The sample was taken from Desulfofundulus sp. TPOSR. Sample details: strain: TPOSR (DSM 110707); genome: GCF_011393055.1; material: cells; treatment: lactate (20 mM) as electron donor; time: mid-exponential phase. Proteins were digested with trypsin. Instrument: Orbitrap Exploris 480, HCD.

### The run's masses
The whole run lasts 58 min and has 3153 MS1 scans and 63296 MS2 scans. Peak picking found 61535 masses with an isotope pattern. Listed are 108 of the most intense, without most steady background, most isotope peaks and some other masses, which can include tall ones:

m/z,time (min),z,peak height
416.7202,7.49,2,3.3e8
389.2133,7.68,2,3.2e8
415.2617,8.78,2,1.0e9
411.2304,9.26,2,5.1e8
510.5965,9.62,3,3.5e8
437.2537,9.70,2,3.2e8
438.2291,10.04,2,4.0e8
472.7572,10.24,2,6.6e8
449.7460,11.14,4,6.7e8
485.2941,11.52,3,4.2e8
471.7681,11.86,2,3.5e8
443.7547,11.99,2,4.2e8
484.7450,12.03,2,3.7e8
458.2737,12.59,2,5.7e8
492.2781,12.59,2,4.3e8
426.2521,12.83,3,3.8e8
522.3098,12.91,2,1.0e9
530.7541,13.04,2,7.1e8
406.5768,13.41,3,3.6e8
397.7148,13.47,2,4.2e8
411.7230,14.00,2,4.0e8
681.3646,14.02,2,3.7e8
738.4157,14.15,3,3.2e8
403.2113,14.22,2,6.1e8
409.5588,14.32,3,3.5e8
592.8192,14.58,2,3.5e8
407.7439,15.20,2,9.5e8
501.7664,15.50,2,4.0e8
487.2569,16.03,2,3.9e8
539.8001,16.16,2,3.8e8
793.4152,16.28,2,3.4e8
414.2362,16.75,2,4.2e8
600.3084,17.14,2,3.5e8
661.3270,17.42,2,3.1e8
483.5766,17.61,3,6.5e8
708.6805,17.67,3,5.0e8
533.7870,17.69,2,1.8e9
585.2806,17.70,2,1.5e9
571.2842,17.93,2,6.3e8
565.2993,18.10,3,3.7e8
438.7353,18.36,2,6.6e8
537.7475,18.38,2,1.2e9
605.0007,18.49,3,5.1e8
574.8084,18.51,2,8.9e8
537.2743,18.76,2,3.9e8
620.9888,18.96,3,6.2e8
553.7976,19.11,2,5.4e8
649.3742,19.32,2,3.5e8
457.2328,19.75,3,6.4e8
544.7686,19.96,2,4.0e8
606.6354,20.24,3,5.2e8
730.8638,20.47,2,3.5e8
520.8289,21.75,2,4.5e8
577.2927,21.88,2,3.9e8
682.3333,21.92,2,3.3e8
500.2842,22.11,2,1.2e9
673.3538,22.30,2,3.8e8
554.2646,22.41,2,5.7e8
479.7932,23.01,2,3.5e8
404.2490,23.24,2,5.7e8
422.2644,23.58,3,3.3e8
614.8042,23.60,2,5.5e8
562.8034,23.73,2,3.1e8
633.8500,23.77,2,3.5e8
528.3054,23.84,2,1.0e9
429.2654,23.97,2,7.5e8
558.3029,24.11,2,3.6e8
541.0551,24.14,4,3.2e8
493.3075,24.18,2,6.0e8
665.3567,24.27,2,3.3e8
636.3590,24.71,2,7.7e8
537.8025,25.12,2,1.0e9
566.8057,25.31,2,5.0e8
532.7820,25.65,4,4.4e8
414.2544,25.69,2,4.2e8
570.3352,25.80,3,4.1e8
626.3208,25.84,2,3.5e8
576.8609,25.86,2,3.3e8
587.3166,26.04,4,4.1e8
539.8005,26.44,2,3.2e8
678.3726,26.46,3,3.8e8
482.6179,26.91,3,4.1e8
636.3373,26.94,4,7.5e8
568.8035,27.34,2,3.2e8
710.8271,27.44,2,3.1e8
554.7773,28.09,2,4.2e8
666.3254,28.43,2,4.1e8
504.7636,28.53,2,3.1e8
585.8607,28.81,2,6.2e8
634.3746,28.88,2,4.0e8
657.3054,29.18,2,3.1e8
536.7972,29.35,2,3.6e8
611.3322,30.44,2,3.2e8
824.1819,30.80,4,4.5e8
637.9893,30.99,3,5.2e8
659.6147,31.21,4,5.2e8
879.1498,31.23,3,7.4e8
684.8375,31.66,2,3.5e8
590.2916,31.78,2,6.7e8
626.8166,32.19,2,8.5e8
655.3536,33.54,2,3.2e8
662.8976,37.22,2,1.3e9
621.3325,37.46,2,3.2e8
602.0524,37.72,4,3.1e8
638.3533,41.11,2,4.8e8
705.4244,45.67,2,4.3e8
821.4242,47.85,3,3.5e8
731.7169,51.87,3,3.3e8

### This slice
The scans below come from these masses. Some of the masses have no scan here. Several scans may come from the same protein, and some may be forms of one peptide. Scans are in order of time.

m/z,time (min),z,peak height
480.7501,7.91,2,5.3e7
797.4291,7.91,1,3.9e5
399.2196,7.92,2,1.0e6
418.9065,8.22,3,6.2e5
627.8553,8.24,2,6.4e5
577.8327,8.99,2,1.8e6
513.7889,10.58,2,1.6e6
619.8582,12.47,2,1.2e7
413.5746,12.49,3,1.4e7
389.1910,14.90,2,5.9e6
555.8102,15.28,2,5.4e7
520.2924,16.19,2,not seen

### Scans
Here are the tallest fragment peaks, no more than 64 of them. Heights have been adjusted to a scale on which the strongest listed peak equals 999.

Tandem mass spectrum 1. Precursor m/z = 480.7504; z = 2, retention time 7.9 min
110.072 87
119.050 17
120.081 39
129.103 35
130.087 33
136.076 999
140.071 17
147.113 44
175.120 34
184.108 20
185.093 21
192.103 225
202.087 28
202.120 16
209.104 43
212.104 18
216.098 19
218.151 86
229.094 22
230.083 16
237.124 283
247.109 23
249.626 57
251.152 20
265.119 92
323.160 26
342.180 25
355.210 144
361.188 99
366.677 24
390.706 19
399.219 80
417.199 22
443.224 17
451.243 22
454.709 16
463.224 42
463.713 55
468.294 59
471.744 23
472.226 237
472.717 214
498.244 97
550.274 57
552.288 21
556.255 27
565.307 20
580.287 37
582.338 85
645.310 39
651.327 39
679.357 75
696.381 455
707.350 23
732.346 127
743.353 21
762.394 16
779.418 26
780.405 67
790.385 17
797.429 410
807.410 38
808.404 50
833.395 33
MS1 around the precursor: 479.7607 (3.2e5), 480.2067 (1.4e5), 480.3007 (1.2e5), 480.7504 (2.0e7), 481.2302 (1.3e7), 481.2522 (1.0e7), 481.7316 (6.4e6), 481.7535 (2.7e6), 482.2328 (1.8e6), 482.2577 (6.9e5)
Leading candidate: YTNNLHAK (99%)
Source protein: Rubredoxin-like domain-containing protein (SAMN02745219_03240, A0A1M6LTJ8, Desulfofundulus thermosubterraneus)
Ions assigned: 147.113 -> y1, 218.151 -> y2, 355.210 -> y3, 468.294 -> y4, 582.338 -> y5, 696.381 -> y6, 797.429 -> y7, 399.219 -> y7 2+, 265.119 -> b2, 743.353 -> b6, 129.103 -> y1-H2O, 130.087 -> y1-NH3, 565.307 -> y5-NH3, 679.357 -> y6-NH3, 779.418 -> y7-H2O, 780.405 -> y7-NH3, 390.706 -> y7-NH3 2+, 247.109 -> b2-H2O, 237.124 -> a2, 471.744 -> p-H2O 2+, 209.104 -> int HA, 216.098 -> int TN, 229.094 -> int NN, 251.152 -> int LH, 342.180 -> int NNL, 443.224 -> int TNNL, 110.072 -> Imm-H, 136.076 -> Imm-Y
Another precursor seems to contribute: QTSFHGER, charge 2, m/z 481.23; its peaks: 175.120 -> y1, 498.244 -> y4, 645.310 -> y5, 732.346 -> y6, 833.395 -> y7

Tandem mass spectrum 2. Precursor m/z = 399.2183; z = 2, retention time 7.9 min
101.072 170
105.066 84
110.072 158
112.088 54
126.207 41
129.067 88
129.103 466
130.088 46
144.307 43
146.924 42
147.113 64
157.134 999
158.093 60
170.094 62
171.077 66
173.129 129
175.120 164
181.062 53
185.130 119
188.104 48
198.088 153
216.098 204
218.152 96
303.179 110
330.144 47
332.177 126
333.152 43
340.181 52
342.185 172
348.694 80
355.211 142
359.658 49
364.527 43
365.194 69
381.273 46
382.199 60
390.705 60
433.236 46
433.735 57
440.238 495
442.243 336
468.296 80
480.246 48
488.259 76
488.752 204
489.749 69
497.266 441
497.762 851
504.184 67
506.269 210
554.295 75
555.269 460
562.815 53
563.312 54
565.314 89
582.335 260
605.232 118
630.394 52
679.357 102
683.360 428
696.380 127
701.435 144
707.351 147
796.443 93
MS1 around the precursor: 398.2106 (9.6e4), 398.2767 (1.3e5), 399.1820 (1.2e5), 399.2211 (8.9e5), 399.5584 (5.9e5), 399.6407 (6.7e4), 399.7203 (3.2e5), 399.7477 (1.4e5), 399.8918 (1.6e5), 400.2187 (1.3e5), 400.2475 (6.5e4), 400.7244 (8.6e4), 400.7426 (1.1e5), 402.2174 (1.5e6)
Relative to scan 1, this peptide measures about 163.06 Da lighter. The two peak together, so the shorter may have broken off the longer in the ion source. Shared peaks include that scan's y1, y2, y3, y4, y5 and y6.
Leading candidate: TNNLHAK (99%)
Source protein: Rubredoxin-like domain-containing protein (SAMN02745219_03240, A0A1M6LTJ8, Desulfofundulus thermosubterraneus)
Ions assigned: 147.113 -> y1, 218.152 -> y2, 355.211 -> y3, 468.296 -> y4, 582.335 -> y5, 696.380 -> y6, 348.694 -> y6 2+, 216.098 -> b2, 330.144 -> b3, 129.103 -> y1-H2O, 130.088 -> y1-NH3, 565.314 -> y5-NH3, 679.357 -> y6-NH3, 340.181 -> y6-NH3 2+, 198.088 -> b2-H2O, 188.104 -> a2, 390.705 -> p-NH3 2+, 110.072 -> Imm-H

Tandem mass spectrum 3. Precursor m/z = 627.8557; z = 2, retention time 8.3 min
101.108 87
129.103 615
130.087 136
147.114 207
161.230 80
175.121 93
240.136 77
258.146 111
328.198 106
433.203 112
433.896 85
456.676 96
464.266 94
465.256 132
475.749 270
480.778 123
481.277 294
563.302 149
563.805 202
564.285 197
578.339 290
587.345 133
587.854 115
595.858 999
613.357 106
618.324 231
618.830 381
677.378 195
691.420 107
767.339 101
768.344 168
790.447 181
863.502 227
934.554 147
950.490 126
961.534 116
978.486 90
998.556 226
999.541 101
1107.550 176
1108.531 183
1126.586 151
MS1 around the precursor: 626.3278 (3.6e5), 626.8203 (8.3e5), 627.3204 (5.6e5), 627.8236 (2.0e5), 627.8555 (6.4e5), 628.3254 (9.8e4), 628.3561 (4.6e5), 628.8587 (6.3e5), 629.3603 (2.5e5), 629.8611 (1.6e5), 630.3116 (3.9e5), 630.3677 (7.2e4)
Leading candidate: KQAHILAQM[Oxidation]AK (99%)
Source protein: Rubredoxin-like domain-containing protein (SAMN02745219_03240, A0A1M6LTJ8, Desulfofundulus thermosubterraneus)
Ions assigned: 147.114 -> y1, 564.285 -> y5, 677.378 -> y6, 790.447 -> y7, 464.266 -> y8 2+, 998.556 -> y9, 1126.586 -> y10, 563.805 -> y10 2+, 328.198 -> b3, 465.256 -> b4, 578.339 -> b5, 691.420 -> b6, 129.103 -> y1-H2O, 130.087 -> y1-NH3, 240.136 -> b2-NH3, 101.108 -> a1, 595.858 -> p-CH4SO 2+

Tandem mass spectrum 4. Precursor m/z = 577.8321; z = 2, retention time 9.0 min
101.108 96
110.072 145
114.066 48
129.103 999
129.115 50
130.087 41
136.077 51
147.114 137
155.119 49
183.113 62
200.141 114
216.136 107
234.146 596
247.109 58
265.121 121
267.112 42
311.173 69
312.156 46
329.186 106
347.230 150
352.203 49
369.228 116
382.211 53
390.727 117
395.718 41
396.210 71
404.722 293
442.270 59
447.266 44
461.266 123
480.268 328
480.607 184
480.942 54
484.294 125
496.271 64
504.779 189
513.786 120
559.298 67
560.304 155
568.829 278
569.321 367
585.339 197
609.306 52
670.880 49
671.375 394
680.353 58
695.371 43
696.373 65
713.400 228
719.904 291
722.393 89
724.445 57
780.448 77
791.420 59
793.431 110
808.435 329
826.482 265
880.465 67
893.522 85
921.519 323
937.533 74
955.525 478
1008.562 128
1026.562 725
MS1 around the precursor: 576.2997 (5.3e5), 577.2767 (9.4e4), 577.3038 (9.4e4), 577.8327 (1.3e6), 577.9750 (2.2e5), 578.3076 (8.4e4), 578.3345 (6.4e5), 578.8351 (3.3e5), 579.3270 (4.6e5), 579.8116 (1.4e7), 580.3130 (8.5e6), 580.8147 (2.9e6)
Leading candidate: KAEIQTHISK (99%)
Source protein: Rubredoxin-like domain-containing protein (SAMN02745219_03240, A0A1M6LTJ8, Desulfofundulus thermosubterraneus)
Ions assigned: 147.114 -> y1, 234.146 -> y2, 347.230 -> y3, 484.294 -> y4, 585.339 -> y5, 713.400 -> y6, 826.482 -> y7, 955.525 -> y8, 1026.562 -> y9, 513.786 -> y9 2+, 200.141 -> b2, 329.186 -> b3, 442.270 -> b4, 671.375 -> b6, 808.435 -> b7, 404.722 -> b7 2+, 921.519 -> b8, 461.266 -> b8 2+, 1008.562 -> b9, 504.779 -> b9 2+, 129.103 -> y1-H2O, 130.087 -> y1-NH3, 216.136 -> y2-H2O, 696.373 -> y6-NH3, 183.113 -> b2-NH3, 311.173 -> b3-H2O, 312.156 -> b3-NH3, 395.718 -> b7-H2O 2+, 396.210 -> b7-NH3 2+, 496.271 -> b9-NH3 2+, 101.108 -> a1, 893.522 -> a8, 568.829 -> p-H2O 2+, 569.321 -> p-NH3 2+, 352.203 -> int THI, 110.072 -> Imm-H

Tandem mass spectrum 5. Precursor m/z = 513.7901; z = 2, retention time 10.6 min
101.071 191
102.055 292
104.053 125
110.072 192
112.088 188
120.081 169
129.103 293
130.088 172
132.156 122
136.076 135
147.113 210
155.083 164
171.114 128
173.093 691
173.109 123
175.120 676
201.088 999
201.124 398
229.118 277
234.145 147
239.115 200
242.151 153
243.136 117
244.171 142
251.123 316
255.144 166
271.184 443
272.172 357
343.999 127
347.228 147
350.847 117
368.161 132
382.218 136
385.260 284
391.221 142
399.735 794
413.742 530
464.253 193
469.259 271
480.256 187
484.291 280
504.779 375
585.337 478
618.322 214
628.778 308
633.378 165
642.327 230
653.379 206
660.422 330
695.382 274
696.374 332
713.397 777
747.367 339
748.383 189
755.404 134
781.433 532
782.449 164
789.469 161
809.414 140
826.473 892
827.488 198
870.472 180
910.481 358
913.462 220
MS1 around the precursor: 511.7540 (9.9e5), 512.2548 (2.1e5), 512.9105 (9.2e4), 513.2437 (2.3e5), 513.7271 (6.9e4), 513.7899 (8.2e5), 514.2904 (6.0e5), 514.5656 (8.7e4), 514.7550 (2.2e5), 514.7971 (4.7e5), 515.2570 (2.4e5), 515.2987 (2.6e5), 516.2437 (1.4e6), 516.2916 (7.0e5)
Relative to scan 4, the neutral mass is about 128.08 Da lighter. The peaks in common include that scan's y1, y2, y3, y4, y5, y6 and y7.
Leading candidate: AEIQTHISK (90%)
Source protein: Rubredoxin-like domain-containing protein (SAMN02745219_03240, A0A1M6LTJ8, Desulfofundulus thermosubterraneus)
Ions assigned: 147.113 -> y1, 234.145 -> y2, 347.228 -> y3, 484.291 -> y4, 585.337 -> y5, 713.397 -> y6, 826.473 -> y7, 413.742 -> y7 2+, 201.088 -> b2, 129.103 -> y1-H2O, 130.088 -> y1-NH3, 695.382 -> y6-H2O, 696.374 -> y6-NH3, 469.259 -> y8-H2O 2+, 173.093 -> a2, 504.779 -> p-H2O 2+, 480.256 -> int IQTH, 101.071 -> Imm-Q, 102.055 -> Imm-E, 110.072 -> Imm-H

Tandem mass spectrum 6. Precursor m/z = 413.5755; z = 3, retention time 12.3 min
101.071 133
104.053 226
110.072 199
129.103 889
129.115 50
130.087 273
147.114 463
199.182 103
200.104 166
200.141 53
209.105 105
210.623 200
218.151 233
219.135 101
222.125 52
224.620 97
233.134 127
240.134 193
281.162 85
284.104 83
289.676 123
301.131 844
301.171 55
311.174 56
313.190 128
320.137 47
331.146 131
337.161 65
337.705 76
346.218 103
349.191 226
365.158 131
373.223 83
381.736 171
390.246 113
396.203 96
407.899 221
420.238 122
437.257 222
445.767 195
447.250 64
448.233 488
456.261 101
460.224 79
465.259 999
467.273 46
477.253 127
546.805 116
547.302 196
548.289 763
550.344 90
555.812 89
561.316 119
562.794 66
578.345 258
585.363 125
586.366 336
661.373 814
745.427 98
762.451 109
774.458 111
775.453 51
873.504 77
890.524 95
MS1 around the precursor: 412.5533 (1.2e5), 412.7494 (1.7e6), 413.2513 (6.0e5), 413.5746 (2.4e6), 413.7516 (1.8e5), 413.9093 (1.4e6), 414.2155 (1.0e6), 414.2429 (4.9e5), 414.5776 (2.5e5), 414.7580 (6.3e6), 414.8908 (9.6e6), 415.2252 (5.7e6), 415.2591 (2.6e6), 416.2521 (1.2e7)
Compared with scan 3, the neutral mass is about 15.99 Da lighter. The peaks in common include scan 3's b4, b5 and y1. Shifted by that mass, divided by the ion's charge: scan 3's y5 to 548.289, y6 to 661.373, y7 to 774.458, y8 2+ to 456.261, y10 2+ to 555.812.
Leading candidate: KQAHILAQMAK (99%)
Source protein: Rubredoxin-like domain-containing protein (SAMN02745219_03240, A0A1M6LTJ8, Desulfofundulus thermosubterraneus)
Ions assigned: 147.114 -> y1, 218.151 -> y2, 349.191 -> y3, 477.253 -> y4, 548.289 -> y5, 661.373 -> y6, 774.458 -> y7, 456.261 -> y8 2+, 555.812 -> y10 2+, 465.259 -> b4, 233.134 -> b4 2+, 578.345 -> b5, 289.676 -> b5 2+, 346.218 -> b6 2+, 381.736 -> b7 2+, 890.524 -> b8, 445.767 -> b8 2+, 546.805 -> b10 2+, 129.103 -> y1-H2O, 130.087 -> y1-NH3, 200.141 -> y2-H2O, 460.224 -> y4-NH3, 547.302 -> y10-NH3 2+, 240.134 -> b2-NH3, 311.174 -> b3-NH3, 447.250 -> b4-H2O, 448.233 -> b4-NH3, 224.620 -> b4-NH3 2+, 561.316 -> b5-NH3, 281.162 -> b5-NH3 2+, 337.705 -> b6-NH3 2+, 373.223 -> b7-NH3 2+, 873.504 -> b8-NH3, 437.257 -> b8-NH3 2+, 407.899 -> p-NH3 3+, 200.104 -> int QA, 209.105 -> int AH, 313.190 -> int LAQ, 331.146 -> int AQM, 337.161 -> int QAH, 101.071 -> Imm-Q, 104.053 -> Imm-M, 110.072 -> Imm-H

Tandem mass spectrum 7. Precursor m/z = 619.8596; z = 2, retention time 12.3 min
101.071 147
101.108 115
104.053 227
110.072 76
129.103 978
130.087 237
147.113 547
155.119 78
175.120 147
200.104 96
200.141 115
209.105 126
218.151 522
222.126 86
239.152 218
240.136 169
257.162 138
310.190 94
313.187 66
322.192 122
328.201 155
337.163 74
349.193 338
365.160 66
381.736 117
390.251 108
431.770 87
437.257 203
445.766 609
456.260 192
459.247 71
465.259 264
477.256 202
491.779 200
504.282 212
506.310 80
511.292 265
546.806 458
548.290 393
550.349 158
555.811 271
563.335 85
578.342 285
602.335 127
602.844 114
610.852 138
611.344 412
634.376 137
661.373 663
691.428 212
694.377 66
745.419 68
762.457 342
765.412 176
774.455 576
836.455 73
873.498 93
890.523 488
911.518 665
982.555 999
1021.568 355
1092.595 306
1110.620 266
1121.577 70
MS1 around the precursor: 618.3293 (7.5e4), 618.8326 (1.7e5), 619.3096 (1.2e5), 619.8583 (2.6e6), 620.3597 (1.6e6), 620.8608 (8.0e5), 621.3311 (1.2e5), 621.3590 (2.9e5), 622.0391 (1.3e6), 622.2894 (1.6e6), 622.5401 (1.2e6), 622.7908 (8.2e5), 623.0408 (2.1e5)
Same neutral mass as scan 6, in a different charge state and at about the same time. The peaks in common include scan 6's y2, y3, y4, y5, y6, y7, y8 2+ and y10 2+.
Leading candidate: KQAHILAQMAK (99%)
Source protein: Rubredoxin-like domain-containing protein (SAMN02745219_03240, A0A1M6LTJ8, Desulfofundulus thermosubterraneus)
Ions assigned: 147.113 -> y1, 218.151 -> y2, 349.193 -> y3, 477.256 -> y4, 548.290 -> y5, 661.373 -> y6, 774.455 -> y7, 911.518 -> y8, 456.260 -> y8 2+, 982.555 -> y9, 491.779 -> y9 2+, 1110.620 -> y10, 555.811 -> y10 2+, 257.162 -> b2, 328.201 -> b3, 465.259 -> b4, 578.342 -> b5, 691.428 -> b6, 762.457 -> b7, 381.736 -> b7 2+, 890.523 -> b8, 445.766 -> b8 2+, 1021.568 -> b9, 511.292 -> b9 2+, 1092.595 -> b10, 546.806 -> b10 2+, 129.103 -> y1-H2O, 130.087 -> y1-NH3, 200.141 -> y2-H2O, 239.152 -> b2-H2O, 240.136 -> b2-NH3, 310.190 -> b3-H2O, 873.498 -> b8-NH3, 437.257 -> b8-NH3 2+, 101.108 -> a1, 550.349 -> a5, 610.852 -> p-H2O 2+, 611.344 -> p-NH3 2+, 200.104 -> int QA, 209.105 -> int AH, 313.187 -> int LAQ, 337.163 -> int QAH, 101.071 -> Imm-Q, 104.053 -> Imm-M, 110.072 -> Imm-H

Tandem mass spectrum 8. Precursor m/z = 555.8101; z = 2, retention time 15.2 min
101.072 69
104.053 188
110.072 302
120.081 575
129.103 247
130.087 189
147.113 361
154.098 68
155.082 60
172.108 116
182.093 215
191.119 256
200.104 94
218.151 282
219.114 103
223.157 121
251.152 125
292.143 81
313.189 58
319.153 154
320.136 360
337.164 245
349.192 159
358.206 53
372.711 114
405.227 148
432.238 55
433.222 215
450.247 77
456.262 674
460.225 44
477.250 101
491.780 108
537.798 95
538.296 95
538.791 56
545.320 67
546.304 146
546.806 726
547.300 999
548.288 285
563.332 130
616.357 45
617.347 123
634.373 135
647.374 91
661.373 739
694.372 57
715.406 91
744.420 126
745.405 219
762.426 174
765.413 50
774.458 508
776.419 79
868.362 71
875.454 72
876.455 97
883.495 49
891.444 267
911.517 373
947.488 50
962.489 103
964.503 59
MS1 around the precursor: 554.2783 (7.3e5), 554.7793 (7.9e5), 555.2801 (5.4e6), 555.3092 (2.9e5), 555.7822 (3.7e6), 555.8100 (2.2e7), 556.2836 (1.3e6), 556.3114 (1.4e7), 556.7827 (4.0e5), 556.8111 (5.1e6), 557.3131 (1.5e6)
Relative to scan 7, this peptide measures about 128.10 Da lighter. The peaks in common include scan 7's y3, y4, y5, y6, y7, y8, y8 2+ and y9 2+. Moved by the same mass: scan 7's b3 to 200.104 (b2 here), b4 to 337.164 (b3 here), b5 to 450.247 (b4 here), b6 to 563.332 (b5 here), b7 to 634.373 (b6 here).
Leading candidate: QAHILAQMAK (99%)
Source protein: Rubredoxin-like domain-containing protein (SAMN02745219_03240, A0A1M6LTJ8, Desulfofundulus thermosubterraneus)
Ions assigned: 147.113 -> y1, 218.151 -> y2, 349.192 -> y3, 477.250 -> y4, 548.288 -> y5, 661.373 -> y6, 774.458 -> y7, 911.517 -> y8, 456.262 -> y8 2+, 491.780 -> y9 2+, 200.104 -> b2, 337.164 -> b3, 450.247 -> b4, 563.332 -> b5, 634.373 -> b6, 762.426 -> b7, 964.503 -> b9, 129.103 -> y1-H2O, 130.087 -> y1-NH3, 460.225 -> y4-NH3, 182.093 -> b2-H2O, 319.153 -> b3-H2O, 320.136 -> b3-NH3, 432.238 -> b4-H2O, 433.222 -> b4-NH3, 545.320 -> b5-H2O, 546.304 -> b5-NH3, 616.357 -> b6-H2O, 617.347 -> b6-NH3, 744.420 -> b7-H2O, 745.405 -> b7-NH3, 372.711 -> b7-H2O 2+, 875.454 -> b8-H2O, 947.488 -> b9-NH3, 101.072 -> a1, 172.108 -> a2, 546.806 -> p-H2O 2+, 547.300 -> p-NH3 2+, 223.157 -> int HI-CO, 251.152 -> int HI, 313.189 -> int LAQ, 104.053 -> Imm-M, 110.072 -> Imm-H

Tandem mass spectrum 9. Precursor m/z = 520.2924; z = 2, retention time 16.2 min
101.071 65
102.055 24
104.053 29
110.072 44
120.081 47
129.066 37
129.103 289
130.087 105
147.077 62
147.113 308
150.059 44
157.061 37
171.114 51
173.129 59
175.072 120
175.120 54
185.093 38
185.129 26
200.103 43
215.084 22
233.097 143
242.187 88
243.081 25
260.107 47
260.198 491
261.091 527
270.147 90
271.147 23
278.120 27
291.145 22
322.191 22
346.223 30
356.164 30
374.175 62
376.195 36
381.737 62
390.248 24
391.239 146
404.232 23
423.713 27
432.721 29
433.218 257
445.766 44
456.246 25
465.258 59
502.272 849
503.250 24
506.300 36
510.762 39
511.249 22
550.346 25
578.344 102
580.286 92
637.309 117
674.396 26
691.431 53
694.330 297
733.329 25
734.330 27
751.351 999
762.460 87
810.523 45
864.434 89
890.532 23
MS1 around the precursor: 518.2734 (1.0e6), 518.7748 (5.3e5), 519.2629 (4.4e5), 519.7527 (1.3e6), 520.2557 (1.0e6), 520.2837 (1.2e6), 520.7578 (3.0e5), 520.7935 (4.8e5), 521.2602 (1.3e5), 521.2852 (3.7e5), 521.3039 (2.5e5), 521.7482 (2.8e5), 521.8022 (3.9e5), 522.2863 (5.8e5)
Against scan 7, the neutral mass is about 199.13 Da lighter. The peaks in common include that scan's b4, b5, b6, b7, b7 2+, b8 and b8 2+. Shifted by that mass, divided by the ion's charge: scan 7's y3 to 150.059 (y1 here), y4 to 278.120 (y2 here), y10 2+ to 456.246 (y8 2+ here).
Leading candidate: KQAHILAQM (99%)
Source protein: Rubredoxin-like domain-containing protein (SAMN02745219_03240, A0A1M6LTJ8, Desulfofundulus thermosubterraneus)
Ions assigned: 150.059 -> y1, 278.120 -> y2, 456.246 -> y8 2+, 465.258 -> b4, 578.344 -> b5, 691.431 -> b6, 346.223 -> b6 2+, 762.460 -> b7, 381.737 -> b7 2+, 890.532 -> b8, 445.766 -> b8 2+, 260.107 -> y2-H2O, 261.091 -> y2-NH3, 674.396 -> b6-NH3, 550.346 -> a5, 101.071 -> Imm-Q, 104.053 -> Imm-M, 110.072 -> Imm-H

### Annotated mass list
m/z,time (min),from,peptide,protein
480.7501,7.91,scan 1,YTNNLHAK,Rubredoxin-like domain-containing protein (A0A1M6LTJ8)
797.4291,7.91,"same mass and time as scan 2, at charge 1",TNNLHAK,Rubredoxin-like domain-containing protein (A0A1M6LTJ8)
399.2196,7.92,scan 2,TNNLHAK,Rubredoxin-like domain-containing protein (A0A1M6LTJ8)
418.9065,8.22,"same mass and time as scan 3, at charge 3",KQAHILAQM[Oxidation]AK,Rubredoxin-like domain-containing protein (A0A1M6LTJ8)
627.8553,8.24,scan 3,KQAHILAQM[Oxidation]AK,Rubredoxin-like domain-containing protein (A0A1M6LTJ8)
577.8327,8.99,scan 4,KAEIQTHISK,Rubredoxin-like domain-containing protein (A0A1M6LTJ8)
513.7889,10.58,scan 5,AEIQTHISK,Rubredoxin-like domain-containing protein (A0A1M6LTJ8)
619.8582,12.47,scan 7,KQAHILAQMAK,Rubredoxin-like domain-containing protein (A0A1M6LTJ8)
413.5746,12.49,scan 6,KQAHILAQMAK,Rubredoxin-like domain-containing protein (A0A1M6LTJ8)
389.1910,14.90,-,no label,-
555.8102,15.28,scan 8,QAHILAQMAK,Rubredoxin-like domain-containing protein (A0A1M6LTJ8)
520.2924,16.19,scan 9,KQAHILAQM,Rubredoxin-like domain-containing protein (A0A1M6LTJ8)

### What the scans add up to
- Scans 1, 2, 3, 4, 5, 6, 7, 8 and 9: 7 peptides of Rubredoxin-like domain-containing protein (SAMN02745219_03240, A0A1M6LTJ8, Desulfofundulus thermosubterraneus). These scans cover residues 47-54 and 87-106 of its 110 residues.